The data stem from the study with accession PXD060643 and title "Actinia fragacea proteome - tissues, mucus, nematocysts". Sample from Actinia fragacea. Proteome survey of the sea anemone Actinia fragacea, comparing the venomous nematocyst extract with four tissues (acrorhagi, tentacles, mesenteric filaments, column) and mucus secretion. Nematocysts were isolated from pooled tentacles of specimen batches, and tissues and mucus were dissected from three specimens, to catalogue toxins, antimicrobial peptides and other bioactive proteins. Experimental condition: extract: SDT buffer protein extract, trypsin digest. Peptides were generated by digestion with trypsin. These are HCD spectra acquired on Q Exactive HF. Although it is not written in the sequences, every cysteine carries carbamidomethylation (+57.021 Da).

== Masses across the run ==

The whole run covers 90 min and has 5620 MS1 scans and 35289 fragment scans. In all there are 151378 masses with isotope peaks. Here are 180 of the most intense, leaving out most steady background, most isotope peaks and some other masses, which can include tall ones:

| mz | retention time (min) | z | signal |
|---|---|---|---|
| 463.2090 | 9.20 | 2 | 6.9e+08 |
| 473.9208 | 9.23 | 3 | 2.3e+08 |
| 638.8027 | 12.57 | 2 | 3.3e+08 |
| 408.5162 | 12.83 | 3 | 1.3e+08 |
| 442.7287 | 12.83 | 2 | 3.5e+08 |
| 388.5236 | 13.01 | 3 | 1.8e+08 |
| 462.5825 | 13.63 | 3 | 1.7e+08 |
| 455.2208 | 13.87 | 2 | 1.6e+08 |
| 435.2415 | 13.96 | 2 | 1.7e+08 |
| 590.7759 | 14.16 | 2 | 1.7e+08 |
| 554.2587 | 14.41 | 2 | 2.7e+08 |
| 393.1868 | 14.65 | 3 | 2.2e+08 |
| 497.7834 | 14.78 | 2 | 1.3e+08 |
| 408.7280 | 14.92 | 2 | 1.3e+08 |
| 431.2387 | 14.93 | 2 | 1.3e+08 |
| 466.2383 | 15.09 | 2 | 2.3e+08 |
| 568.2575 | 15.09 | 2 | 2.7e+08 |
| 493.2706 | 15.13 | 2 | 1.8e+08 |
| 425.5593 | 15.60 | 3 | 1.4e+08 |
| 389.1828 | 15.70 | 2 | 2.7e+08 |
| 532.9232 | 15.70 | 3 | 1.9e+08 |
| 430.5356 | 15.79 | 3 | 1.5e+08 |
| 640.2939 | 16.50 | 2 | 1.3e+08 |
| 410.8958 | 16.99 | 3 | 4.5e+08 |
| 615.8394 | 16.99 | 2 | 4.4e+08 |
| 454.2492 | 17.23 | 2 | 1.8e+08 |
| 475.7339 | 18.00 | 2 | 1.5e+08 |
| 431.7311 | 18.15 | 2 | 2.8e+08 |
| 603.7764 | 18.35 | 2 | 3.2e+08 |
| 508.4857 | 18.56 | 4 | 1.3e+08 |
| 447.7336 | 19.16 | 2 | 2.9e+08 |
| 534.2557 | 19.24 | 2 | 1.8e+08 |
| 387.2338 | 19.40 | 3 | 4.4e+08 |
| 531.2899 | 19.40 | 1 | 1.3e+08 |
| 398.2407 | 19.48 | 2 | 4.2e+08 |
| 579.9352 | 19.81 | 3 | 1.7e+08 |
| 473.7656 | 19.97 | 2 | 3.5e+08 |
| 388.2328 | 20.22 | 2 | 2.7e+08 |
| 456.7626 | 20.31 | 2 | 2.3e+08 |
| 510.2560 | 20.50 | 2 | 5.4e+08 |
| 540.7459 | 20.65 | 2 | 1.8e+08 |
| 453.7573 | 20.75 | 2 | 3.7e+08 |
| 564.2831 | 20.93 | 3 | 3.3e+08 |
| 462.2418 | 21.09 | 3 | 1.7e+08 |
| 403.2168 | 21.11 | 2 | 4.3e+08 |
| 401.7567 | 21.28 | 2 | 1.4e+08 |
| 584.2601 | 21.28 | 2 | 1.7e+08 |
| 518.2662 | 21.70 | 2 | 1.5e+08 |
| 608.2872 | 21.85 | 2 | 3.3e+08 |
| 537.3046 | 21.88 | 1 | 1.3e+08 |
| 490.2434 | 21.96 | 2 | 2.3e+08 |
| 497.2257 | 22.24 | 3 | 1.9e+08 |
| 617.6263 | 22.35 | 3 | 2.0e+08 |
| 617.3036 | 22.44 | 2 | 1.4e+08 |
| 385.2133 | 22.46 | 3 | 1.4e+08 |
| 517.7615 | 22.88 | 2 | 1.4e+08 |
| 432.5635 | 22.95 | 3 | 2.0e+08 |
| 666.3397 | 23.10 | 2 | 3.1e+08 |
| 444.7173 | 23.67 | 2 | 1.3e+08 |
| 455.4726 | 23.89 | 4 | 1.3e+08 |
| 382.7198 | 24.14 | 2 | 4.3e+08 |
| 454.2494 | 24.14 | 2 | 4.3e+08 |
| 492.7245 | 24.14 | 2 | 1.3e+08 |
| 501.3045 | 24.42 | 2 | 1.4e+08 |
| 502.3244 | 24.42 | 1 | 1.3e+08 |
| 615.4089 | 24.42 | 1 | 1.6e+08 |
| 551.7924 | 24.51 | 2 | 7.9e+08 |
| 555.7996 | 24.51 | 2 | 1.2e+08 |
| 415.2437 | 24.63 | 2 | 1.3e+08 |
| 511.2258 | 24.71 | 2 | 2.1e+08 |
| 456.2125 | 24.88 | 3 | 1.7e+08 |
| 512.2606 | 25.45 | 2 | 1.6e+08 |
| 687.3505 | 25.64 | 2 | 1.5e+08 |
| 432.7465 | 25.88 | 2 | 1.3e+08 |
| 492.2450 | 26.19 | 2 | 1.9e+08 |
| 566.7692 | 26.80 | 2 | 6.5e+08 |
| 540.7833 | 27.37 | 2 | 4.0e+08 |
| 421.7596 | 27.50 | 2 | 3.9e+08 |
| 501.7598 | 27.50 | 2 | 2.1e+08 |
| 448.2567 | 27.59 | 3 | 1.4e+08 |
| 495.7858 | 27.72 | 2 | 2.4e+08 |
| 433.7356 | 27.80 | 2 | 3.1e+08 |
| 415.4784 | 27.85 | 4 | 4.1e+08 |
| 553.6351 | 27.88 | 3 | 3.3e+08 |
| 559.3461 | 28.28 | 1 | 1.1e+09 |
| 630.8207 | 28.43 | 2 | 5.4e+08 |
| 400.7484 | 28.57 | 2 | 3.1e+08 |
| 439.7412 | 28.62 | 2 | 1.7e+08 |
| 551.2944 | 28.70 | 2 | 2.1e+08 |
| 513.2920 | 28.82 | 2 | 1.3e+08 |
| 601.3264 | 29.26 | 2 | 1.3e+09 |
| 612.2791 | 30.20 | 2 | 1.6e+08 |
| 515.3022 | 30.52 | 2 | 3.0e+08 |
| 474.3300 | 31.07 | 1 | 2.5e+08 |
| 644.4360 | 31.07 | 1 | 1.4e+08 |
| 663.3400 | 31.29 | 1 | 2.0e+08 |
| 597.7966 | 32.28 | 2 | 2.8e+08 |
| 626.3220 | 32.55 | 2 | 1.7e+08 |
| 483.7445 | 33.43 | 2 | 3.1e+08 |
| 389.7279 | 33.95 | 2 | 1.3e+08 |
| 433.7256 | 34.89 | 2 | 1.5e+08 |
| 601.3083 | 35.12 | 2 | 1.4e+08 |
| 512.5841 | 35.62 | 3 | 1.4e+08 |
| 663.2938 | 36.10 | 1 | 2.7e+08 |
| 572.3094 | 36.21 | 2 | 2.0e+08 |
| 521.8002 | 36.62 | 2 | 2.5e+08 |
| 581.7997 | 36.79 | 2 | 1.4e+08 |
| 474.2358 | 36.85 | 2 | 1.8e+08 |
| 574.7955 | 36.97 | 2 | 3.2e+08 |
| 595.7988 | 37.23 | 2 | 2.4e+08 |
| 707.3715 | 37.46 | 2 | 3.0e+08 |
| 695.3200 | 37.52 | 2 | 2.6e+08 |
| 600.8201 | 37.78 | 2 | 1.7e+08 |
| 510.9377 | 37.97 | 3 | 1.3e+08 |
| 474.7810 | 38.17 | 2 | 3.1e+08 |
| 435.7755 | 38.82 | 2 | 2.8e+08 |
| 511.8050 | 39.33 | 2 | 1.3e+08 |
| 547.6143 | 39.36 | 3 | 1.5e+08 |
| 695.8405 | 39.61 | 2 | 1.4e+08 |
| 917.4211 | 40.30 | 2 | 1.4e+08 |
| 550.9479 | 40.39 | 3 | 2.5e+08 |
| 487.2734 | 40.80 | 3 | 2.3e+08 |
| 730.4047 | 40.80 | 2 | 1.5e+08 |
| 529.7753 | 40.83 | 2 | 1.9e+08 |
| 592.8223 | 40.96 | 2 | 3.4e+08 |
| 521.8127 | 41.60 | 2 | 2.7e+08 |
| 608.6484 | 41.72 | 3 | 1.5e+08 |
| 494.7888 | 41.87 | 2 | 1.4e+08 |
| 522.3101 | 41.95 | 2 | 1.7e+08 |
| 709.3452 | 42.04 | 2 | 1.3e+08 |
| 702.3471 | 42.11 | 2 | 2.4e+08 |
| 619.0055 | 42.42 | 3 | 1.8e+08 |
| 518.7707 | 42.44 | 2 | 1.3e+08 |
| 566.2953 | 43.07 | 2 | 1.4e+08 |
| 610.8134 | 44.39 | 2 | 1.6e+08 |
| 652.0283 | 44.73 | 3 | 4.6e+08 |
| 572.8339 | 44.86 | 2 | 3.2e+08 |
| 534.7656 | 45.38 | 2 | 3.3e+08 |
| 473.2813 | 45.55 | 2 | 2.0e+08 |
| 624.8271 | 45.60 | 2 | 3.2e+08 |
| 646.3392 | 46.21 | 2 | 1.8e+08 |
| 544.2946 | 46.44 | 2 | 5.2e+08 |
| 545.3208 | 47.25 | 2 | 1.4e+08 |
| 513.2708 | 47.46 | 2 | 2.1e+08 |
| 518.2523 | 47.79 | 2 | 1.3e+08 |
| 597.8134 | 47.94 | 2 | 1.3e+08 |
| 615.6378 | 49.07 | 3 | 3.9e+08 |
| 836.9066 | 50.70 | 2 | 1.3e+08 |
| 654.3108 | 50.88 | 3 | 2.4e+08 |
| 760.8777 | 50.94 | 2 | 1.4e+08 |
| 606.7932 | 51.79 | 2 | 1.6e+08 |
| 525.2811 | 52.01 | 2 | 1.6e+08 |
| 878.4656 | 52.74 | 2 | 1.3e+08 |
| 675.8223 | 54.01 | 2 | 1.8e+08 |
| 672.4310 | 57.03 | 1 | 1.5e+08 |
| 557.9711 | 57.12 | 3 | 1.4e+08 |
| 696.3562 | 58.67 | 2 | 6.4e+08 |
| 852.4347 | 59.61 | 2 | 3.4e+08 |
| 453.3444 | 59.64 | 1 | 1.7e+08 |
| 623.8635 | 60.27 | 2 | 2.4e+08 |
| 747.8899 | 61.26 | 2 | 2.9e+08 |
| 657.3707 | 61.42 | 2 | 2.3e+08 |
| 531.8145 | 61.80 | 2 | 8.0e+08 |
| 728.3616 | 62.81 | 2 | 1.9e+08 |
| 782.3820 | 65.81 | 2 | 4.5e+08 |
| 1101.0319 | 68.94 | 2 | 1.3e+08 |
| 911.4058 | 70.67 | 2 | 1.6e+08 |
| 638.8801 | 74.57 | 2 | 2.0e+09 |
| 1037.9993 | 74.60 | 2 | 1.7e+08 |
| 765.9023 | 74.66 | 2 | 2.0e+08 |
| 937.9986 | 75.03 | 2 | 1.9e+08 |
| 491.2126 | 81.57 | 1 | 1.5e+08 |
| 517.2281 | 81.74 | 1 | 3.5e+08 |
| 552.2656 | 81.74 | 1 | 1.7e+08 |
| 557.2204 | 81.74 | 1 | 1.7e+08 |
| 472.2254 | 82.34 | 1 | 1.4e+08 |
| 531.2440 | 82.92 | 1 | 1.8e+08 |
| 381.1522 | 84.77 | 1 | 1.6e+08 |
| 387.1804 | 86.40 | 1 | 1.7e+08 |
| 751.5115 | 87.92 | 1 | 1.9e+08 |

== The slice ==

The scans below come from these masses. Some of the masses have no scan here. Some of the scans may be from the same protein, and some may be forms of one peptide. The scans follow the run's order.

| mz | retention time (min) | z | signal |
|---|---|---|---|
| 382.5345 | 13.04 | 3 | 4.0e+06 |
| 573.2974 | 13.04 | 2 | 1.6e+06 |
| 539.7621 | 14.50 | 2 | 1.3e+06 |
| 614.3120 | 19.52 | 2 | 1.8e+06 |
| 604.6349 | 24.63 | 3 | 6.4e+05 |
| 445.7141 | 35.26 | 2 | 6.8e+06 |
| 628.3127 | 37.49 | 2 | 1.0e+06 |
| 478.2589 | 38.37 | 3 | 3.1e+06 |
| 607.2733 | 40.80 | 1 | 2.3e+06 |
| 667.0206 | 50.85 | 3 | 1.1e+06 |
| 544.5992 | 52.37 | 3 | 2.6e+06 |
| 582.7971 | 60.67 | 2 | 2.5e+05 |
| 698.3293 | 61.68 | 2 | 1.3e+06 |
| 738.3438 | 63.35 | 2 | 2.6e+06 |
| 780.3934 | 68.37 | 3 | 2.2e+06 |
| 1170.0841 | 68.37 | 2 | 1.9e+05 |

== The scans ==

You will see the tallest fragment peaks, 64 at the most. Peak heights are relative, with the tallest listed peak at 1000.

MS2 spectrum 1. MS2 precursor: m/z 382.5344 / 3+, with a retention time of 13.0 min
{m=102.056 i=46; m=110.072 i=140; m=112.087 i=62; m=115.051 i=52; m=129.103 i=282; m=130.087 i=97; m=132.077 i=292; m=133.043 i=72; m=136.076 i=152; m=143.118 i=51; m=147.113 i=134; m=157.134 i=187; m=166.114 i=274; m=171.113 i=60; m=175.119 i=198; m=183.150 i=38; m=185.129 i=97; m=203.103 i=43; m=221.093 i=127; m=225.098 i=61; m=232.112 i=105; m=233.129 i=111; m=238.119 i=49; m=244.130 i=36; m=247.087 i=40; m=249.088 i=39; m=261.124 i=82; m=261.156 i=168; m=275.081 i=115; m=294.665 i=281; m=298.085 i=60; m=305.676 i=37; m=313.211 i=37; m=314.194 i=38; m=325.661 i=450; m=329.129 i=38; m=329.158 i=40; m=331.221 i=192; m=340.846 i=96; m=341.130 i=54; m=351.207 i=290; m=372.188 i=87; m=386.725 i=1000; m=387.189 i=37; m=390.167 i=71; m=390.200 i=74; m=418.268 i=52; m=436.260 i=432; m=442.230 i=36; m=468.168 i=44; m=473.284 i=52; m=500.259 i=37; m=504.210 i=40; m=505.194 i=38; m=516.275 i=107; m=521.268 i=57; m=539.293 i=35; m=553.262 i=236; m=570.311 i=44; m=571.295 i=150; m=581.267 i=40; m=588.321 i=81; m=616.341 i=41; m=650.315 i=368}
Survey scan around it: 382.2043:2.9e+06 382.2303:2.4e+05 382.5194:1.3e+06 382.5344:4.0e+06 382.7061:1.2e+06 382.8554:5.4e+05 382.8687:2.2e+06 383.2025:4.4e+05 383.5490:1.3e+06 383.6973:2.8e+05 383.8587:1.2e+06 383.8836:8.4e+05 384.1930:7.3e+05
Assignments: 175.119 (y1 +R) | 331.221 (y2 +R) | 166.114 (y2++) | 588.321 (y5 +AAD) | 294.665 (y5++) | 351.207 (y6++ +I) | 386.725 (y7++ +A) | 436.260 (y8++ +V) | 516.275 (y9++ +C) | 275.081 (b2 +NC) | 313.211 (y2-H2O) | 314.194 (y2-NH3) | 500.259 (y4-NH3) | 570.311 (y5-H2O) | 571.295 (y5-NH3) | 247.087 (a2) | 143.118 (internal-VA-CO) | 157.134 (internal-AI-CO) | 171.113 (internal-VA) | 185.129 (internal-AI) | 112.087 (imm(R-NH3)) | 133.043 (imm(C(cam)))
Interpretation: NCVAIAADRR - firm
From: Proteasome subunit beta (LOC116295665, A0A6P8HVM2, Actinia tenebrosa)

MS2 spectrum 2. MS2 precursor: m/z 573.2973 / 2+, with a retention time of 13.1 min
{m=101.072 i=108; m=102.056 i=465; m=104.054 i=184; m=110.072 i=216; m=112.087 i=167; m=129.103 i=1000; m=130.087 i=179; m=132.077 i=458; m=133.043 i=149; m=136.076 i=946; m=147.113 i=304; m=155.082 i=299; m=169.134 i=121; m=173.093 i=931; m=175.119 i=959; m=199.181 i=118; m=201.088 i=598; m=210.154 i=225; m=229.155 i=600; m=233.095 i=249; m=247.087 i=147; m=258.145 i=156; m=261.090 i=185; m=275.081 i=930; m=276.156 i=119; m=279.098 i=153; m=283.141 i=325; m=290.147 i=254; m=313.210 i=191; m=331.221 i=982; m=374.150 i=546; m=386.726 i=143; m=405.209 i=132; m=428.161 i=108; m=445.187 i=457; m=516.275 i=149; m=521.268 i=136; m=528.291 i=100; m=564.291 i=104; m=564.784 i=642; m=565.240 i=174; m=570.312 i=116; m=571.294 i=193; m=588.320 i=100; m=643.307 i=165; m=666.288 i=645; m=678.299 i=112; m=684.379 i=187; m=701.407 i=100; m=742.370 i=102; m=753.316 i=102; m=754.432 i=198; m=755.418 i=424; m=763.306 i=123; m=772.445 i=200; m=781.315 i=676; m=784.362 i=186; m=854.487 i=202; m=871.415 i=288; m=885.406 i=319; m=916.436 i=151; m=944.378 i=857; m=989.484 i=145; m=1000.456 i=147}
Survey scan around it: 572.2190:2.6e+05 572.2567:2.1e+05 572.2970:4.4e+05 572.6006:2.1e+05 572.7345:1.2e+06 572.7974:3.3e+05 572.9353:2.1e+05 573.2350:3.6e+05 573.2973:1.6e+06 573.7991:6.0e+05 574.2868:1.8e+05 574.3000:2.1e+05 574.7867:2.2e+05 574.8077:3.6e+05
The same neutral mass as scan 1, at another charge and at about the same time. Shared peaks include that scan's b2, y1, y2, y5, y7++ and y9++.
Assignments: 175.119 (y1 +R) | 331.221 (y2 +R) | 588.320 (y5 +AAD) | 701.407 (y6 +I) | 772.445 (y7 +A) | 386.726 (y7++) | 516.275 (y9++ +CV) | 275.081 (b2 +NC) | 374.150 (b3 +V) | 445.187 (b4 +A) | 313.210 (y2-H2O) | 570.312 (y5-H2O) | 571.294 (y5-NH3) | 684.379 (y6-NH3) | 754.432 (y7-H2O) | 755.418 (y7-NH3) | 854.487 (y8-NH3) | 428.161 (b4-NH3) | 247.087 (a2) | 564.291 (prec-H2O++) | 564.784 (prec-NH3++) | 112.087 (imm(R-NH3)) | 133.043 (imm(C(cam)))
Interpretation: NCVAIAADRR - firm
From: Proteasome subunit beta (LOC116295665, A0A6P8HVM2, Actinia tenebrosa)
Probable co-eluting peptide: AEYDTCTER [z=2] - 201.088 (b2) | 405.209 (y3) | 565.240 (y4) | 666.288 (y5) | 781.315 (y6) | 944.378 (y7)

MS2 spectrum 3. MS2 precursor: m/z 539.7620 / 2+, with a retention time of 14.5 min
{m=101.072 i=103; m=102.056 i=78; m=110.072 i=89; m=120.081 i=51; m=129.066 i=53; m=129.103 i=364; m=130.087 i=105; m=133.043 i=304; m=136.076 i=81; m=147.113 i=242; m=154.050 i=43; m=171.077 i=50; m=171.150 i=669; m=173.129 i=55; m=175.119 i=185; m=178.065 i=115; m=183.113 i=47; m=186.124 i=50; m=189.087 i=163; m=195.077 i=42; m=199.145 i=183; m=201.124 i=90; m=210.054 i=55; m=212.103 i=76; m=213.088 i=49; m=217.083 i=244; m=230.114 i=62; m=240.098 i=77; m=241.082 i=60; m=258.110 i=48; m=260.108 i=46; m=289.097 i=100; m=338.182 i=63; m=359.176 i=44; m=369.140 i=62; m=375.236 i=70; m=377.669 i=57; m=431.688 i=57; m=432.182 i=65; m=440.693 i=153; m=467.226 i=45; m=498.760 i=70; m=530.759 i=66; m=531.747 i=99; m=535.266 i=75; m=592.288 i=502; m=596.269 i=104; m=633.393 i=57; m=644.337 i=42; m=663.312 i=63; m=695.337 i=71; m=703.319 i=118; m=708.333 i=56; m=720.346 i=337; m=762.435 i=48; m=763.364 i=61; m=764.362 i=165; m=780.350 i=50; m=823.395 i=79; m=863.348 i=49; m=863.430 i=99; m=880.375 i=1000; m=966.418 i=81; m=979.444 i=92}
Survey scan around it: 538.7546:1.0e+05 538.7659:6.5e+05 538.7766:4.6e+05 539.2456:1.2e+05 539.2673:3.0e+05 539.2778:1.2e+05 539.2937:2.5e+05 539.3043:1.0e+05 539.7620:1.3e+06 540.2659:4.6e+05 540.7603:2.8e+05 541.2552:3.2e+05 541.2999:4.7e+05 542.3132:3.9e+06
Assignments: 175.119 (y1 +R) | 375.236 (y3 +SL) | 535.266 (y4 +C) | 592.288 (y5 +G) | 720.346 (y6 +Q) | 880.375 (y7 +C) | 440.693 (y7++) | 979.444 (y8 +V) | 199.145 (b2 +VV) | 359.176 (b3 +C) | 703.319 (y6-NH3) | 863.348 (y7-NH3) | 431.688 (y7-H2O++) | 432.182 (y7-NH3++) | 171.150 (a2) | 530.759 (prec-H2O++) | 173.129 (internal-SL-CO) | 183.113 (internal-SL-H2O) | 201.124 (internal-SL) | 260.108 (internal-VC) | 289.097 (internal-CQ) | 101.072 (imm(Q)) | 133.043 (imm(C(cam)))
Interpretation: VVCQGCSLR - firm
From: RING-type E3 ubiquitin transferase (LOC116286329, A0A6P8GWN3, Actinia tenebrosa)

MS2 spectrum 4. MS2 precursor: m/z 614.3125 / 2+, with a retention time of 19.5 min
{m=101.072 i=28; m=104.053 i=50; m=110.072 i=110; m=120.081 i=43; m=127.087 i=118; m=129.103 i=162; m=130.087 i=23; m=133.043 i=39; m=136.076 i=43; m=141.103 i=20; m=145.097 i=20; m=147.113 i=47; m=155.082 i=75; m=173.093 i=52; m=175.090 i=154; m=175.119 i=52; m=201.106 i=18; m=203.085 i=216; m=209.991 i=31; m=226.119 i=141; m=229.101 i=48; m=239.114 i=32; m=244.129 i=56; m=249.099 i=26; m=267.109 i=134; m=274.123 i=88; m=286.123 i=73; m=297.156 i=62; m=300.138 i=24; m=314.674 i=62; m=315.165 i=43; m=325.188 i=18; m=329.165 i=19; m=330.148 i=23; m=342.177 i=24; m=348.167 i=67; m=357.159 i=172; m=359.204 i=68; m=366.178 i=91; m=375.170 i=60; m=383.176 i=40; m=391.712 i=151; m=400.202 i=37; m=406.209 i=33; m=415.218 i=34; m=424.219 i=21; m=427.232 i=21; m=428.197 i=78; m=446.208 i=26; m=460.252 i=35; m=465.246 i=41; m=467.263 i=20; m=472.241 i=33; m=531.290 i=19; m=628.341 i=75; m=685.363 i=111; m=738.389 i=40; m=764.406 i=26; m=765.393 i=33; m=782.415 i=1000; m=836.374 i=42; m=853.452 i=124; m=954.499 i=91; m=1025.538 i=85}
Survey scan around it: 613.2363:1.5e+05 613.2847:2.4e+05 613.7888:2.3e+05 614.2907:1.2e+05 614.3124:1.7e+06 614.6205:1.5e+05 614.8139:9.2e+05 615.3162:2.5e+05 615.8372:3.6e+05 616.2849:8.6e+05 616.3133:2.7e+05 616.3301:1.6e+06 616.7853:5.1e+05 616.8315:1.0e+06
Assignments: 175.119 (y1 +R) | 359.204 (y3 +PS) | 460.252 (y4 +T) | 531.290 (y5 +A) | 628.341 (y6 +P) | 314.674 (y6++) | 685.363 (y7 +G) | 782.415 (y8 +P) | 391.712 (y8++) | 853.452 (y9 +A) | 427.232 (y9++) | 954.499 (y10 +T) | 1025.538 (y11 +A) | 203.085 (b2 +AM) | 274.123 (b3 +A) | 375.170 (b4 +T) | 446.208 (b5 +A) | 342.177 (y3-NH3) | 764.406 (y8-H2O) | 765.393 (y8-NH3) | 357.159 (b4-H2O) | 428.197 (b5-H2O) | 175.090 (a2) | 127.087 (internal-PG-CO) | 145.097 (internal-AT-CO) | 155.082 (internal-PG) | 173.093 (internal-AT) | 226.119 (internal-APG) | 244.129 (internal-ATA) | 424.219 (internal-PGPAT) | 104.053 (imm(M))
Interpretation: AMATAPGPATPSR - firm
From: RING-type E3 ubiquitin transferase (LOC116286329, A0A6P8GWN3, Actinia tenebrosa)

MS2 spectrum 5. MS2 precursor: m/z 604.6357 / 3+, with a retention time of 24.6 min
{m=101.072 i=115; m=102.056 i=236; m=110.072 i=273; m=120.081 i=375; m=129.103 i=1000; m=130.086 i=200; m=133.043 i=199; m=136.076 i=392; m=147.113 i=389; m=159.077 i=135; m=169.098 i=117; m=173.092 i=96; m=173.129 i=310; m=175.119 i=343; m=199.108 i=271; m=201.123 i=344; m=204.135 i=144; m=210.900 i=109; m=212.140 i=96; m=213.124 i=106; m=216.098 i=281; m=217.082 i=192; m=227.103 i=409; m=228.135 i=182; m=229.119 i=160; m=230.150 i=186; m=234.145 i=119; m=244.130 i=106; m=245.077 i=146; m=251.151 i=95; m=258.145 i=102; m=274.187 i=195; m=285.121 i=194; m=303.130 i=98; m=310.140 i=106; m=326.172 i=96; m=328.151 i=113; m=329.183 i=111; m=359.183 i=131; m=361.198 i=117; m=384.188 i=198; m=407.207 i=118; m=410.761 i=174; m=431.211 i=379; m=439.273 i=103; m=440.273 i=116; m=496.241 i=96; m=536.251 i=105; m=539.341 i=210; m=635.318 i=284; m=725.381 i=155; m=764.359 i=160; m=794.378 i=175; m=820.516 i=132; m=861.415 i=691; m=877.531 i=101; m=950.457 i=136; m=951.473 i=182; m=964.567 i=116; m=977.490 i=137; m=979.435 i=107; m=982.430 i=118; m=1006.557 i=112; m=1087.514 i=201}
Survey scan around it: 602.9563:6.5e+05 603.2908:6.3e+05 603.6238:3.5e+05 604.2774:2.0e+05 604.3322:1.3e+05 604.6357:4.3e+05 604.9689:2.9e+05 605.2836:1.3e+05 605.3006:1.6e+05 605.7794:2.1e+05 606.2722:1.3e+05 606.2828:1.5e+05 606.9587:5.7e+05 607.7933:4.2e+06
Assignments: 175.119 (y1 +R) | 407.207 (y3 +TM) | 536.251 (y4 +E) | 635.318 (y5 +V) | 764.359 (y6 +E) | 861.415 (y7 +P) | 431.211 (y7++) | 1087.514 (y9 +PE) | 230.150 (b2 +TK) | 725.381 (b7) | 951.473 (b9 +PE) | 212.140 (b2-H2O) | 213.124 (b2-NH3) | 310.140 (internal-PTE-H2O) | 326.172 (internal-PEV) | 328.151 (internal-PTE) | 496.241 (internal-PAPTE) | 102.056 (imm(E))
Interpretation: TKPAPTEPEPEVETMR - firm
From: Synaptic vesicle membrane protein VAT-1 homolog (LOC116295166, A0A6P8I1L8, Actinia tenebrosa)

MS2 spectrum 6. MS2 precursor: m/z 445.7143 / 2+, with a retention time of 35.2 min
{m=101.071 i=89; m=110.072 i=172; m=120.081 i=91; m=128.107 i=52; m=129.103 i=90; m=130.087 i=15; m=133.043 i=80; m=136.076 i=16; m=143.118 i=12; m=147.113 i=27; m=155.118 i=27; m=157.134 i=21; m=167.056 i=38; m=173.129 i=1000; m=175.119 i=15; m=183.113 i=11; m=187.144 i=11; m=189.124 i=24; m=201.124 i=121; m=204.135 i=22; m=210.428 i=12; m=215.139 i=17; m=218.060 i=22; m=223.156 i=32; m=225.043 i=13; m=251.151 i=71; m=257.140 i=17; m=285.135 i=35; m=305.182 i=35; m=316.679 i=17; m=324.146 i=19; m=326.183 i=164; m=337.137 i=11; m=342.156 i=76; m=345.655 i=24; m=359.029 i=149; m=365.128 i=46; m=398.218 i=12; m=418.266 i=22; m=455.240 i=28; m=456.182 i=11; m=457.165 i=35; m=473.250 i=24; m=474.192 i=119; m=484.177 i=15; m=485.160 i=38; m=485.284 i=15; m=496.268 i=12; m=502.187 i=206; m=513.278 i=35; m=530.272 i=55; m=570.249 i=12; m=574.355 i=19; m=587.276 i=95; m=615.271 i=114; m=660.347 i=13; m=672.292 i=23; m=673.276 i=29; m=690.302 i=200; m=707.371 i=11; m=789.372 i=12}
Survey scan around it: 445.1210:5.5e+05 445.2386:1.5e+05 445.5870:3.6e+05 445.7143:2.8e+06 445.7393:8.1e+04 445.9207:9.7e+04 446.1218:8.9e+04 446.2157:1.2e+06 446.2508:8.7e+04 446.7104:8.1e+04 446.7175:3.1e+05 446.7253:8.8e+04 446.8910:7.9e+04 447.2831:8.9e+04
Assignments: 189.124 (y2 +LG) | 326.183 (y3 +H) | 473.250 (y4 +F) | 530.272 (y5 +G) | 690.302 (y6 +C) | 345.655 (y6++) | 789.372 (y7 +V) | 201.124 (b2 +TV) | 455.240 (y4-H2O) | 183.113 (b2-H2O) | 173.129 (a2) | 218.060 (internal-CG) | 223.156 (internal-HL-CO) | 251.151 (internal-HL) | 257.140 (internal-FH-CO) | 285.135 (internal-FH) | 342.156 (internal-GFH) | 365.128 (internal-CGF) | 398.218 (internal-FHL) | 502.187 (internal-CGFH) | 110.072 (imm(H)) | 120.081 (imm(F)) | 133.043 (imm(C(cam)))
Interpretation: TVCGFHLG - firm
From: Synaptic vesicle membrane protein VAT-1 homolog (LOC116295166, A0A6P8I1L8, Actinia tenebrosa)

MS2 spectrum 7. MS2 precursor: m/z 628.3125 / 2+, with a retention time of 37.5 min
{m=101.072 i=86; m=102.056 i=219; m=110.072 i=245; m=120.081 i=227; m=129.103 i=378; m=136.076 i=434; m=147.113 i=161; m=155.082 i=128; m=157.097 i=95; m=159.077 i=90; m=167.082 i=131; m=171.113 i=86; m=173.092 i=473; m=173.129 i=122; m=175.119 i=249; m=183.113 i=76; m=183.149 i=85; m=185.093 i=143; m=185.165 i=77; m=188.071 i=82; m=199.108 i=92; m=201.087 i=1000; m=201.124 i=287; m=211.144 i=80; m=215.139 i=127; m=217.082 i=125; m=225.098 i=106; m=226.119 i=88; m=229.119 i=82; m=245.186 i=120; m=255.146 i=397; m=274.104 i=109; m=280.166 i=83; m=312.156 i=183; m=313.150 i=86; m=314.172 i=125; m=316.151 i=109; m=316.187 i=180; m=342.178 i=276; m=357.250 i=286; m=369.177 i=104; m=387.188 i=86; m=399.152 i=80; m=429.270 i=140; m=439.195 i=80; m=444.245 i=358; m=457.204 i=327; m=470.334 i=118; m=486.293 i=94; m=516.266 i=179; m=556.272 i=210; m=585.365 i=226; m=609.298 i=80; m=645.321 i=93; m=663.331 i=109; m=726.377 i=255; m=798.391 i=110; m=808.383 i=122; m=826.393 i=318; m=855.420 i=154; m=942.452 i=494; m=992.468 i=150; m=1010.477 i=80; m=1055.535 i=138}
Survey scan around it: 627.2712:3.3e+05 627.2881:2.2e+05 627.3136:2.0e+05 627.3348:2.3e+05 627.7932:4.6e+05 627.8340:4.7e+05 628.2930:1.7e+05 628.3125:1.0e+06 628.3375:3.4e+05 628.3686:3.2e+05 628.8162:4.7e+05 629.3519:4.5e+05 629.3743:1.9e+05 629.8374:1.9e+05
Assignments: 255.146 (y2 +HV) | 342.178 (y3 +S) | 457.204 (y4 +D) | 556.272 (y5 +V) | 726.377 (y7 +VA) | 855.420 (y8 +E) | 942.452 (y9 +S) | 1055.535 (y10 +I) | 201.087 (b2 +AE) | 314.172 (b3 +I) | 439.195 (y4-H2O) | 609.298 (y6-H2O) | 173.092 (a2) | 316.151 (internal-SEV) | 387.188 (internal-SEVA) | 102.056 (imm(E)) | 110.072 (imm(H))
Interpretation: AEISEVAVDSHV - firm
From: Tyrosine-protein kinase receptor (LOC116295015, A0A6P8HTK6, Actinia tenebrosa)

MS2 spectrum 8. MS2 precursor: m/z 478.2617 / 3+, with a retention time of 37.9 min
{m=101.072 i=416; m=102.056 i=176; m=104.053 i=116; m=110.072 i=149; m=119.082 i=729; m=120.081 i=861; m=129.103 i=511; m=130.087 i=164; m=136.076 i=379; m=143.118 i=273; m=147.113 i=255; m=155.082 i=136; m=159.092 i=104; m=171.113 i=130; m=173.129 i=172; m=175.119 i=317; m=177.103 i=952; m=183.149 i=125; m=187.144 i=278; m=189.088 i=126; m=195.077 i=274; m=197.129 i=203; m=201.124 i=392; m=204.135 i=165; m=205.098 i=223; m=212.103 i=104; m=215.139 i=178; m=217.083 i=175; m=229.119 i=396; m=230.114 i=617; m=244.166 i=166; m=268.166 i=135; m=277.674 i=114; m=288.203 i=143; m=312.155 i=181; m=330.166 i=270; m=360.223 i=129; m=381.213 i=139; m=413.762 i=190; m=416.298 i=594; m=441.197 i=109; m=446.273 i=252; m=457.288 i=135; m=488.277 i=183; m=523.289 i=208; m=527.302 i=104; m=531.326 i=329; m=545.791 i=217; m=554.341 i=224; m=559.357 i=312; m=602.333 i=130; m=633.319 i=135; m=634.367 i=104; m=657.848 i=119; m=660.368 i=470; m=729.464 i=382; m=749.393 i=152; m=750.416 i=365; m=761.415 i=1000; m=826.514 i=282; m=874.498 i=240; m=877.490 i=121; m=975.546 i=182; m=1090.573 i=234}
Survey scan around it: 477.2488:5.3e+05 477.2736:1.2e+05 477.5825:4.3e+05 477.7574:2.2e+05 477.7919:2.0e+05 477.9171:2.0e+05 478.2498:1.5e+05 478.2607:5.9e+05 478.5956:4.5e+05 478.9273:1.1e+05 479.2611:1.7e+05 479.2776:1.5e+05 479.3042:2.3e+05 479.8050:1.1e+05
Assignments: 175.119 (y1 +R) | 660.368 (y6) | 761.415 (y7 +T) | 381.213 (y7++) | 874.498 (y8 +I) | 975.546 (y9 +T) | 488.277 (y9++) | 229.119 (b2 +DL) | 441.197 (b4-NH3) | 201.124 (a2) | 101.072 (imm(Q)) | 102.056 (imm(E))
Interpretation: DLQTTITGSLVER - fair
From: Rho-associated protein kinase 1-like (LOC116304690, A0A6P8IT04, Actinia tenebrosa), if the peptide is right

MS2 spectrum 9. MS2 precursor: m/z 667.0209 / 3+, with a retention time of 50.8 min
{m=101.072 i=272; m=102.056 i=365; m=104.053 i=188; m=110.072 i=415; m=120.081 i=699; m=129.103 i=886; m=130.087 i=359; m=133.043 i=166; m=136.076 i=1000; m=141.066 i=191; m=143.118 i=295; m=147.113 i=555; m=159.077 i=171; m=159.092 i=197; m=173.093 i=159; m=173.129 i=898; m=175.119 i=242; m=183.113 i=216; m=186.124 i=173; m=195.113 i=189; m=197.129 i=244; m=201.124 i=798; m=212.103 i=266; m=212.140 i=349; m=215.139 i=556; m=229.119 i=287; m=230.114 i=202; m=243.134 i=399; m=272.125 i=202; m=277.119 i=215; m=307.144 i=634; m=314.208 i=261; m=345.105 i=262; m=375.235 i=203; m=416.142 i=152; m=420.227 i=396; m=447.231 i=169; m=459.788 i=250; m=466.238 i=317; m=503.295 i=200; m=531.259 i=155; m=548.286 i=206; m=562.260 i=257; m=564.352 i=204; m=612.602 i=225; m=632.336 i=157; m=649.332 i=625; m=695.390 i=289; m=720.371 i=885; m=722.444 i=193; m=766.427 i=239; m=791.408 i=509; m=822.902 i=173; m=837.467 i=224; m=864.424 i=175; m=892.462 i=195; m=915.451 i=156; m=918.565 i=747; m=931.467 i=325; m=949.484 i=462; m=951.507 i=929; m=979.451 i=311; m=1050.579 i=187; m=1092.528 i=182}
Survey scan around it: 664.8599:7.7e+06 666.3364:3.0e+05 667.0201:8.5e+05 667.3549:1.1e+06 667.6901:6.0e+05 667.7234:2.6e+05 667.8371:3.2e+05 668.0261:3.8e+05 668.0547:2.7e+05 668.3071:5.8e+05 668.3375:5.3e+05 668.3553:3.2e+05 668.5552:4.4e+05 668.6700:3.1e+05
Assignments: 147.113 (y1 +K) | 307.144 (y2 +C) | 420.227 (y3 +L) | 548.286 (y4 +Q) | 649.332 (y5 +T) | 720.371 (y6 +A) | 791.408 (y7 +A) | 892.462 (y8 +T) | 949.484 (y9 +G) | 201.124 (b2 +SI) | 314.208 (b3 +L) | 564.352 (b5 +IH) | 695.390 (b6 +M) | 766.427 (b7 +A) | 837.467 (b8 +A) | 951.507 (b10 +GG) | 1050.579 (b11 +V) | 129.103 (y1-H2O) | 130.087 (y1-NH3) | 531.259 (y4-NH3) | 931.467 (y9-H2O) | 466.238 (y9-H2O++) | 183.113 (b2-H2O) | 173.129 (a2) | 141.066 (internal-GT-H2O) | 159.077 (internal-GT) | 173.093 (internal-TA) | 212.103 (internal-TQ-H2O) | 230.114 (internal-TQ) | 101.072 (imm(Q)) | 104.053 (imm(M)) | 110.072 (imm(H)) | 133.043 (imm(C(cam)))
Interpretation: SILIHMAAGGVGTAATQLCK - firm
From: Synaptic vesicle membrane protein VAT-1 homolog (LOC116295166, A0A6P8I1L8, Actinia tenebrosa)

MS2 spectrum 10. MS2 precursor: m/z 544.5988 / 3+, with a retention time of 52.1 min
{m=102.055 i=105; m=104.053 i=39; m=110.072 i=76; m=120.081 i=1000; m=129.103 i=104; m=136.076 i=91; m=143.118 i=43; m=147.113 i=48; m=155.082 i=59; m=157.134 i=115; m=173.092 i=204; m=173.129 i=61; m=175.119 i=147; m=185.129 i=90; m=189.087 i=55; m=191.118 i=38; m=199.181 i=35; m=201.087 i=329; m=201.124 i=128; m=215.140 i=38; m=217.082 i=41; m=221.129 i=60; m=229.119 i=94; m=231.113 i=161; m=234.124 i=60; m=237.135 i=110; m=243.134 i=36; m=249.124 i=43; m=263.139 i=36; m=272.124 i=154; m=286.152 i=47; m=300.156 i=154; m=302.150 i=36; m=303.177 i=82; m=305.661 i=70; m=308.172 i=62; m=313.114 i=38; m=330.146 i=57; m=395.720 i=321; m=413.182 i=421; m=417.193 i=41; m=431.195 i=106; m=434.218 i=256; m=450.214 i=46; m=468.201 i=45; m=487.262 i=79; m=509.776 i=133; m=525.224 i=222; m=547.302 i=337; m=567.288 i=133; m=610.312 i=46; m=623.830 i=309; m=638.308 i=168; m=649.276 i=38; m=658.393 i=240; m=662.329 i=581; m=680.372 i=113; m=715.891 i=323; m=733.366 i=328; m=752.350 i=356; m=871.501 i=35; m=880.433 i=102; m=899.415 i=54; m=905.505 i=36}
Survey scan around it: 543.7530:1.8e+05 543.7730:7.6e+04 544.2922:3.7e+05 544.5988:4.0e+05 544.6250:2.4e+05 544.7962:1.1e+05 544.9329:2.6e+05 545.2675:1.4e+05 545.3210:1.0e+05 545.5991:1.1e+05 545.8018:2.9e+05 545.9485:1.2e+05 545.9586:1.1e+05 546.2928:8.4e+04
Assignments: 175.119 (y1 +R) | 303.177 (y2 +Q) | 434.218 (y3 +M) | 547.302 (y4 +L) | 662.329 (y5 +D) | 733.366 (y6 +A) | 880.433 (y7 +F) | 237.135 (b2 +VH) | 308.172 (b3 +A) | 468.201 (b4 +C) | 525.224 (b5 +G) | 638.308 (b6 +L) | 752.350 (b7 +N) | 899.415 (b8 +F) | 450.214 (b8++) | 286.152 (y2-NH3) | 417.193 (y3-NH3) | 610.312 (a6) | 201.124 (internal-DL-CO) | 229.119 (internal-DL) | 300.156 (internal-ADL) | 431.195 (internal-ADLM) | 104.053 (imm(M)) | 110.072 (imm(H)) | 120.081 (imm(F))
Interpretation: VHACGLNFADLMQR - firm
From: Synaptic vesicle membrane protein VAT-1 homolog (LOC116295166, A0A6P8I1L8, Actinia tenebrosa)

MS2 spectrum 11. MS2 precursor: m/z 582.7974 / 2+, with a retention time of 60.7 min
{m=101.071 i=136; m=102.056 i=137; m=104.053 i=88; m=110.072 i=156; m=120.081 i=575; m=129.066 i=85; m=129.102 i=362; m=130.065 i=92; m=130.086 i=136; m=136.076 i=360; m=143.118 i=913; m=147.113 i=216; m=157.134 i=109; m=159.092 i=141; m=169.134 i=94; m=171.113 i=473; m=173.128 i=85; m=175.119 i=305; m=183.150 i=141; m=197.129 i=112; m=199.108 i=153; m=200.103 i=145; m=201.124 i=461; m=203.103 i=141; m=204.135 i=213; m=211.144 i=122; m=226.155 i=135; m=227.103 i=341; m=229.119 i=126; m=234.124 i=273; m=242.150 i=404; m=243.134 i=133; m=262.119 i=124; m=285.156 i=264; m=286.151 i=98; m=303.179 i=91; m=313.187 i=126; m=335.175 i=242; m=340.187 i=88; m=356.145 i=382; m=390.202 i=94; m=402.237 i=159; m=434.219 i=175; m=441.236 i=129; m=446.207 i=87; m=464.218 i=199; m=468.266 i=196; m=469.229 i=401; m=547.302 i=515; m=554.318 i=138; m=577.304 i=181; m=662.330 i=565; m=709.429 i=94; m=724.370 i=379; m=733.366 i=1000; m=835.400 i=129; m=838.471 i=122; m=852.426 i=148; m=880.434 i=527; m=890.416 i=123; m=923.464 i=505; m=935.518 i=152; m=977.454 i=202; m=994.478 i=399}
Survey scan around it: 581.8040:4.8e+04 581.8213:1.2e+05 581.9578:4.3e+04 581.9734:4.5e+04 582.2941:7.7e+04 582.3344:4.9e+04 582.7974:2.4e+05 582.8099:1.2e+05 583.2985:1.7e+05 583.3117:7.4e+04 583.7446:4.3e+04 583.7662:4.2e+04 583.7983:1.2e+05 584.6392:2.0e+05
Against scan 10, this peptide measures about 467.19 Da lighter. The peaks in common include that scan's y1, y2, y3, y4, y5, y6 and y7. Shifted by that mass: scan 10's b6 to 171.113 (b2 here), b7 to 285.156 (b3 here).
Assignments: 175.119 (y1 +R) | 303.179 (y2 +Q) | 434.219 (y3 +M) | 547.302 (y4 +L) | 662.330 (y5 +D) | 733.366 (y6 +A) | 880.434 (y7 +F) | 994.478 (y8 +N) | 171.113 (b2 +GL) | 285.156 (b3 +N) | 286.151 (y2-NH3) | 977.454 (y8-NH3) | 143.118 (a2) | 201.124 (internal-DL-CO) | 229.119 (internal-DL) | 234.124 (internal-NF-CO) | 262.119 (internal-NF) | 101.071 (imm(Q)) | 104.053 (imm(M)) | 120.081 (imm(F))
Interpretation: GLNFADLMQR - firm
From: Synaptic vesicle membrane protein VAT-1 homolog (LOC116295166, A0A6P8I1L8, Actinia tenebrosa)

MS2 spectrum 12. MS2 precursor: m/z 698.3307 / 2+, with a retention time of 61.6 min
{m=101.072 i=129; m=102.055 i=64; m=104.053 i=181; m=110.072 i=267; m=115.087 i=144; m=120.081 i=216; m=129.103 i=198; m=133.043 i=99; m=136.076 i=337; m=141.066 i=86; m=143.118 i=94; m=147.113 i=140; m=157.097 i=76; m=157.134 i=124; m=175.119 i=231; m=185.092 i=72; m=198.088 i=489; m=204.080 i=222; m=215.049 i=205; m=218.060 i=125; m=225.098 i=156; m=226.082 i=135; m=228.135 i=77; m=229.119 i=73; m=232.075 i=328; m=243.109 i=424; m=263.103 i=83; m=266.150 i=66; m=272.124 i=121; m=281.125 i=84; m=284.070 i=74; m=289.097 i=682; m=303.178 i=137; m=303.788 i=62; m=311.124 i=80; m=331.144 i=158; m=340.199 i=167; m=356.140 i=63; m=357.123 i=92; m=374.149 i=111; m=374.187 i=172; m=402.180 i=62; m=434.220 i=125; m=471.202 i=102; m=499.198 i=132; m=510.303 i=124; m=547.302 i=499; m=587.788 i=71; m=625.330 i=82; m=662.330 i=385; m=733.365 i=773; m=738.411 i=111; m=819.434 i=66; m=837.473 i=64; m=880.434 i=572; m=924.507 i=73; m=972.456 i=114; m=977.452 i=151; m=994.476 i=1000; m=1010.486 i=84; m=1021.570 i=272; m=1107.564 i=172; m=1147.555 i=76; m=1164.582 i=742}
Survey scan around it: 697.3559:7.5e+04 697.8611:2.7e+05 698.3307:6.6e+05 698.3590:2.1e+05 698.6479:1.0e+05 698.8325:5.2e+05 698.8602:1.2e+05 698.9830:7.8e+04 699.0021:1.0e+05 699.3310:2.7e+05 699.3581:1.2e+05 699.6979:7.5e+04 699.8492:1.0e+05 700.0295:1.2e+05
Against scan 11, this peptide measures about 231.07 Da heavier. The peaks in common include scan 11's y1, y2, y3, y4, y5, y6, y7 and y8. Shifted by that mass: scan 11's b2 to 402.180 (b4 here).
Assignments: 175.119 (y1 +R) | 303.178 (y2 +Q) | 434.220 (y3 +M) | 547.302 (y4 +L) | 662.330 (y5 +D) | 733.365 (y6 +A) | 880.434 (y7 +F) | 994.476 (y8 +N) | 1107.564 (y9 +L) | 1164.582 (y10 +G) | 232.075 (b2 +AC) | 289.097 (b3 +G) | 402.180 (b4 +L) | 977.452 (y8-NH3) | 1147.555 (y10-NH3) | 499.198 (b5-NH3) | 204.080 (a2) | 374.187 (a4) | 218.060 (internal-CG) | 228.135 (internal-LN) | 229.119 (internal-DL) | 331.144 (internal-CGL) | 101.072 (imm(Q)) | 104.053 (imm(M)) | 120.081 (imm(F)) | 133.043 (imm(C(cam)))
Interpretation: ACGLNFADLMQR - firm
From: Synaptic vesicle membrane protein VAT-1 homolog (LOC116295166, A0A6P8I1L8, Actinia tenebrosa)

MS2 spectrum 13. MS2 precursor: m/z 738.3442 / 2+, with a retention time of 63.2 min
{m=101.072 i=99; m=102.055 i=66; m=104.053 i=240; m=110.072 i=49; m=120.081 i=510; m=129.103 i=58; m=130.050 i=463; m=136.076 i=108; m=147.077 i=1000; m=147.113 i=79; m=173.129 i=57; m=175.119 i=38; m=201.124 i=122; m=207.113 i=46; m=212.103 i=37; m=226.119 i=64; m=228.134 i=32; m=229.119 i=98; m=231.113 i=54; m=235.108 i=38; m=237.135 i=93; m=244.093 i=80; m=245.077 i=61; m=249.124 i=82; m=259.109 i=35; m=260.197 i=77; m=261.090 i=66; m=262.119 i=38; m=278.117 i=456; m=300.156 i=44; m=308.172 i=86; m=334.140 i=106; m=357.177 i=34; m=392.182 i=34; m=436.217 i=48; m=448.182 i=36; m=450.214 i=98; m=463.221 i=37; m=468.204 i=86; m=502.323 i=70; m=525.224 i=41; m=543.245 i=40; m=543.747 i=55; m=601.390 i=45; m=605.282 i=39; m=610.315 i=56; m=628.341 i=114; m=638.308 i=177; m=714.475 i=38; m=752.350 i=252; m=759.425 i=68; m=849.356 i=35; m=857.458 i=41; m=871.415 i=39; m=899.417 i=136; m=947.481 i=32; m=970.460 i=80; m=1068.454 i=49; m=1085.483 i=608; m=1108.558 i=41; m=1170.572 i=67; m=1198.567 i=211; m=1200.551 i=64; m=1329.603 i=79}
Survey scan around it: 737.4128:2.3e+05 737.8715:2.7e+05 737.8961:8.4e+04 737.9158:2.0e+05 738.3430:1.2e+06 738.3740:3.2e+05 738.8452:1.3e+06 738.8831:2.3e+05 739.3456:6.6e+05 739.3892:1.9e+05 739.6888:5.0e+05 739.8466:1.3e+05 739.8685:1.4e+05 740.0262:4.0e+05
Compared with scan 10, this peptide measures about 156.10 Da lighter. The peaks in common include scan 10's b2, b3, b4, b5, b6, b7, b8 and b8++. Moved by the same mass: scan 10's y2 to 147.077 (y1 here), y3 to 278.117 (y2 here).
Assignments: 147.077 (y1 +Q) | 278.117 (y2 +M) | 237.135 (b2 +VH) | 308.172 (b3 +A) | 468.204 (b4 +C) | 525.224 (b5 +G) | 638.308 (b6 +L) | 752.350 (b7 +N) | 899.417 (b8 +F) | 450.214 (b8++) | 970.460 (b9 +A) | 1085.483 (b10 +D) | 543.245 (b10++) | 1198.567 (b11 +L) | 1329.603 (b12 +M) | 130.050 (y1-NH3) | 261.090 (y2-NH3) | 1068.454 (b10-NH3) | 610.315 (a6) | 1170.572 (a11) | 201.124 (internal-DL-CO) | 228.134 (internal-LN) | 229.119 (internal-DL) | 262.119 (internal-NF) | 300.156 (internal-ADL) | 334.140 (internal-FAD) | 448.182 (internal-NFAD) | 101.072 (imm(Q)) | 104.053 (imm(M)) | 110.072 (imm(H)) | 120.081 (imm(F))
Interpretation: VHACGLNFADLMQ - firm
From: Synaptic vesicle membrane protein VAT-1 homolog (LOC116295166, A0A6P8I1L8, Actinia tenebrosa)

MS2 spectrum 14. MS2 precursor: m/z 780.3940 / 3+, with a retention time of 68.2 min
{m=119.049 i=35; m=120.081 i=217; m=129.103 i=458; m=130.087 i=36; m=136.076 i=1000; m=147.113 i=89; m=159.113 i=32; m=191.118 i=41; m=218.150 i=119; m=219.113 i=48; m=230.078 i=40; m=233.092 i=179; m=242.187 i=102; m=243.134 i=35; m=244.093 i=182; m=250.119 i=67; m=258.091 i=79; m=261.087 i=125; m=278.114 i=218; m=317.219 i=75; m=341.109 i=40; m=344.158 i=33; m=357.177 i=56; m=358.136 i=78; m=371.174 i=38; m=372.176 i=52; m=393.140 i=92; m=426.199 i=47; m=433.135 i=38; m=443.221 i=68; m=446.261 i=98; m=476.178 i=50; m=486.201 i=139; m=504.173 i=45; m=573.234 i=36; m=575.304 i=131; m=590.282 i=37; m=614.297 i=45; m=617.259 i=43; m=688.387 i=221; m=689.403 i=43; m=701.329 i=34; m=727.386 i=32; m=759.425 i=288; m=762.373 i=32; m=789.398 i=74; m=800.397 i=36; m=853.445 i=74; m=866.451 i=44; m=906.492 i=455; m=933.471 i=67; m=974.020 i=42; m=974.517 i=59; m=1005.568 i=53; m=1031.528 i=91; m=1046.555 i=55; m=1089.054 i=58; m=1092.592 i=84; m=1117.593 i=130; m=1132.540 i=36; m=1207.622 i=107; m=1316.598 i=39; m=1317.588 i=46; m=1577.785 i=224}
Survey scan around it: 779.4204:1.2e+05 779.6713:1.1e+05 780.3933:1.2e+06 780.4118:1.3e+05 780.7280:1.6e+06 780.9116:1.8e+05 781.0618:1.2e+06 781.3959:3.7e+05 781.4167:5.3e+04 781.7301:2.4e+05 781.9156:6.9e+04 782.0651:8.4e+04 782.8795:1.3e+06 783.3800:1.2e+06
Assignments: 147.113 (y1 +K) | 218.150 (y2 +A) | 317.219 (y3 +V) | 159.113 (y3++) | 446.261 (y4 +E) | 575.304 (y5 +E) | 688.387 (y6 +L) | 759.425 (y7 +A) | 906.492 (y8 +F) | 1005.568 (y9 +V) | 1092.592 (y10 +S) | 1207.622 (y11 +D) | 1577.785 (y14 +PCI) | 789.398 (y14++) | 853.445 (y15++ +K) | 974.020 (y18++ +GAL) | 1031.528 (y19++ +D) | 278.114 (b2 +YN) | 393.140 (b3 +D) | 762.373 (b7) | 1132.540 (b10 +PCI) | 129.103 (y1-H2O) | 130.087 (y1-NH3) | 261.087 (b2-NH3) | 433.135 (b4-NH3) | 504.173 (b5-NH3) | 617.259 (b6-NH3) | 1316.598 (b12-H2O) | 1317.588 (b12-NH3) | 250.119 (a2) | 191.118 (internal-FA-CO) | 219.113 (internal-FA) | 230.078 (internal-ND) | 242.187 (internal-LK) | 243.134 (internal-LE) | 244.093 (internal-DGA) | 258.091 (internal-PC) | 357.177 (internal-DGAL) | 358.136 (internal-NDGA) | 371.174 (internal-PCI) | 372.176 (internal-LEE) | 476.178 (internal-CIDS) | 486.201 (internal-PCID) | 573.234 (internal-PCIDS) | 120.081 (imm(F)) | 136.076 (imm(Y)) | 974.517 (y18++ M+1)
Interpretation: YNDGALKPCIDSVFALEEVAK - firm
From: Synaptic vesicle membrane protein VAT-1 homolog (LOC116295166, A0A6P8I1L8, Actinia tenebrosa)

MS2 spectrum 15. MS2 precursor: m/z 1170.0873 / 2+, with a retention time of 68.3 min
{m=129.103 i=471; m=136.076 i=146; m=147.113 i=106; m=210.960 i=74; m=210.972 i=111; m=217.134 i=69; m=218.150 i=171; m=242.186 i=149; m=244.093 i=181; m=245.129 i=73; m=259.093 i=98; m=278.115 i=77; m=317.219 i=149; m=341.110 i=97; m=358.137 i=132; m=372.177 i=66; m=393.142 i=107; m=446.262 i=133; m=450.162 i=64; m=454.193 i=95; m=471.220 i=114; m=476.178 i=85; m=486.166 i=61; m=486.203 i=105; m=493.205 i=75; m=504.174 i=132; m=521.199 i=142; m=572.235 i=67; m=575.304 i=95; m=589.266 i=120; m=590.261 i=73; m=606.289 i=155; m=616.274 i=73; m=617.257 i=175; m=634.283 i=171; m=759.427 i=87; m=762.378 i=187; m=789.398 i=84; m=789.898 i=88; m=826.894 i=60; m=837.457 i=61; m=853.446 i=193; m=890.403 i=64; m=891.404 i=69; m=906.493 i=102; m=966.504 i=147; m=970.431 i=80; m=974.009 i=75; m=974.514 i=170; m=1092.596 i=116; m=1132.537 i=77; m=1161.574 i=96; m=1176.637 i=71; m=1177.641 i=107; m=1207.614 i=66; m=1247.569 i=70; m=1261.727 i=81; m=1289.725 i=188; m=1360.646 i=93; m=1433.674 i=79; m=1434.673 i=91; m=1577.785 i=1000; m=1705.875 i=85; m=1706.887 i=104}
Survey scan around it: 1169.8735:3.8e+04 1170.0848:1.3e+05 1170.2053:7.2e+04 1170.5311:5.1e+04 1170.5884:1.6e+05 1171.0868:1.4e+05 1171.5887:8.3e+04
Same neutral mass as scan 14, in a different charge state and at about the same time. Shared peaks include scan 14's y7, y8, y10, y11, y14, y14++, y15++ and y18++.
Assignments: 147.113 (y1 +K) | 218.150 (y2 +A) | 317.219 (y3 +V) | 446.262 (y4 +E) | 575.304 (y5 +E) | 759.427 (y7 +AL) | 906.493 (y8 +F) | 1092.596 (y10 +SV) | 1207.614 (y11 +D) | 1577.785 (y14 +PCI) | 789.398 (y14++) | 1705.875 (y15 +K) | 853.446 (y15++) | 974.009 (y18++ +GAL) | 278.115 (b2 +YN) | 393.142 (b3 +D) | 450.162 (b4 +G) | 521.199 (b5 +A) | 634.283 (b6 +L) | 762.378 (b7 +K) | 1132.537 (b10 +PCI) | 1247.569 (b11 +D) | 1433.674 (b13 +SV) | 129.103 (y1-H2O) | 504.174 (b5-NH3) | 616.274 (b6-H2O) | 617.257 (b6-NH3) | 493.205 (a5) | 606.289 (a6) | 1161.574 (prec-NH3++) | 242.186 (internal-LK) | 244.093 (internal-DGA) | 259.093 (internal-EE) | 358.137 (internal-NDGA) | 372.177 (internal-LEE) | 476.178 (internal-CIDS) | 486.203 (internal-PCID) | 136.076 (imm(Y)) | 789.898 (y14++ M+1) | 974.514 (y18++ M+1) | 1434.673 (b13 M+1) | 1706.887 (y15 M+1)
Interpretation: YNDGALKPCIDSVFALEEVAK - firm
From: Synaptic vesicle membrane protein VAT-1 homolog (LOC116295166, A0A6P8I1L8, Actinia tenebrosa)

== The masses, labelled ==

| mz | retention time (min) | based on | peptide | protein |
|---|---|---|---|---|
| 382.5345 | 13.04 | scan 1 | NCVAIAADRR | Proteasome subunit beta (A0A6P8HVM2) |
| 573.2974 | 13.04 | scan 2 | NCVAIAADRR | Proteasome subunit beta (A0A6P8HVM2) |
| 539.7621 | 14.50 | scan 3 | VVCQGCSLR | RING-type E3 ubiquitin transferase (A0A6P8GWN3) |
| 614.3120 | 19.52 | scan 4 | AMATAPGPATPSR | RING-type E3 ubiquitin transferase (A0A6P8GWN3) |
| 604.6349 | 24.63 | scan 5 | TKPAPTEPEPEVETMR | Synaptic vesicle membrane protein VAT-1 homolog (A0A6P8I1L8) |
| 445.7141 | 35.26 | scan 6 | TVCGFHLG | Synaptic vesicle membrane protein VAT-1 homolog (A0A6P8I1L8) |
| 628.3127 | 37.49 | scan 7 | AEISEVAVDSHV | Tyrosine-protein kinase receptor (A0A6P8HTK6) |
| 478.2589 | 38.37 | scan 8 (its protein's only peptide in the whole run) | DLQTTITGSLVER (uncertain) | Rho-associated protein kinase 1-like (A0A6P8IT04), if the peptide is right (rests on one peptide) |
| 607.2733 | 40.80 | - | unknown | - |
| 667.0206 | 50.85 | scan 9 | SILIHMAAGGVGTAATQLCK | Synaptic vesicle membrane protein VAT-1 homolog (A0A6P8I1L8) |
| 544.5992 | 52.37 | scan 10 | VHACGLNFADLMQR | Synaptic vesicle membrane protein VAT-1 homolog (A0A6P8I1L8) |
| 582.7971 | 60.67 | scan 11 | GLNFADLMQR | Synaptic vesicle membrane protein VAT-1 homolog (A0A6P8I1L8) |
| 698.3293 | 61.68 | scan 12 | ACGLNFADLMQR | Synaptic vesicle membrane protein VAT-1 homolog (A0A6P8I1L8) |
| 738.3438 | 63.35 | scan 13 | VHACGLNFADLMQ | Synaptic vesicle membrane protein VAT-1 homolog (A0A6P8I1L8) |
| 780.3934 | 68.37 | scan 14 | YNDGALKPCIDSVFALEEVAK | Synaptic vesicle membrane protein VAT-1 homolog (A0A6P8I1L8) |
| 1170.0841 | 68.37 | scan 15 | YNDGALKPCIDSVFALEEVAK | Synaptic vesicle membrane protein VAT-1 homolog (A0A6P8I1L8) |

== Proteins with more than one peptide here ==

- Scans 3 and 4: 2 peptides of RING-type E3 ubiquitin transferase (LOC116286329, A0A6P8GWN3, Actinia tenebrosa). These scans cover residues 898-910 and 1002-1010 of its 1101 residues.
- Scans 5, 6, 9, 10, 11, 12, 13, 14 and 15: 8 peptides of Synaptic vesicle membrane protein VAT-1 homolog (LOC116295166, A0A6P8I1L8, Actinia tenebrosa). These scans cover residues 26-41, 73-86, 181-200, 310-317 and 337-357 of its 422 residues.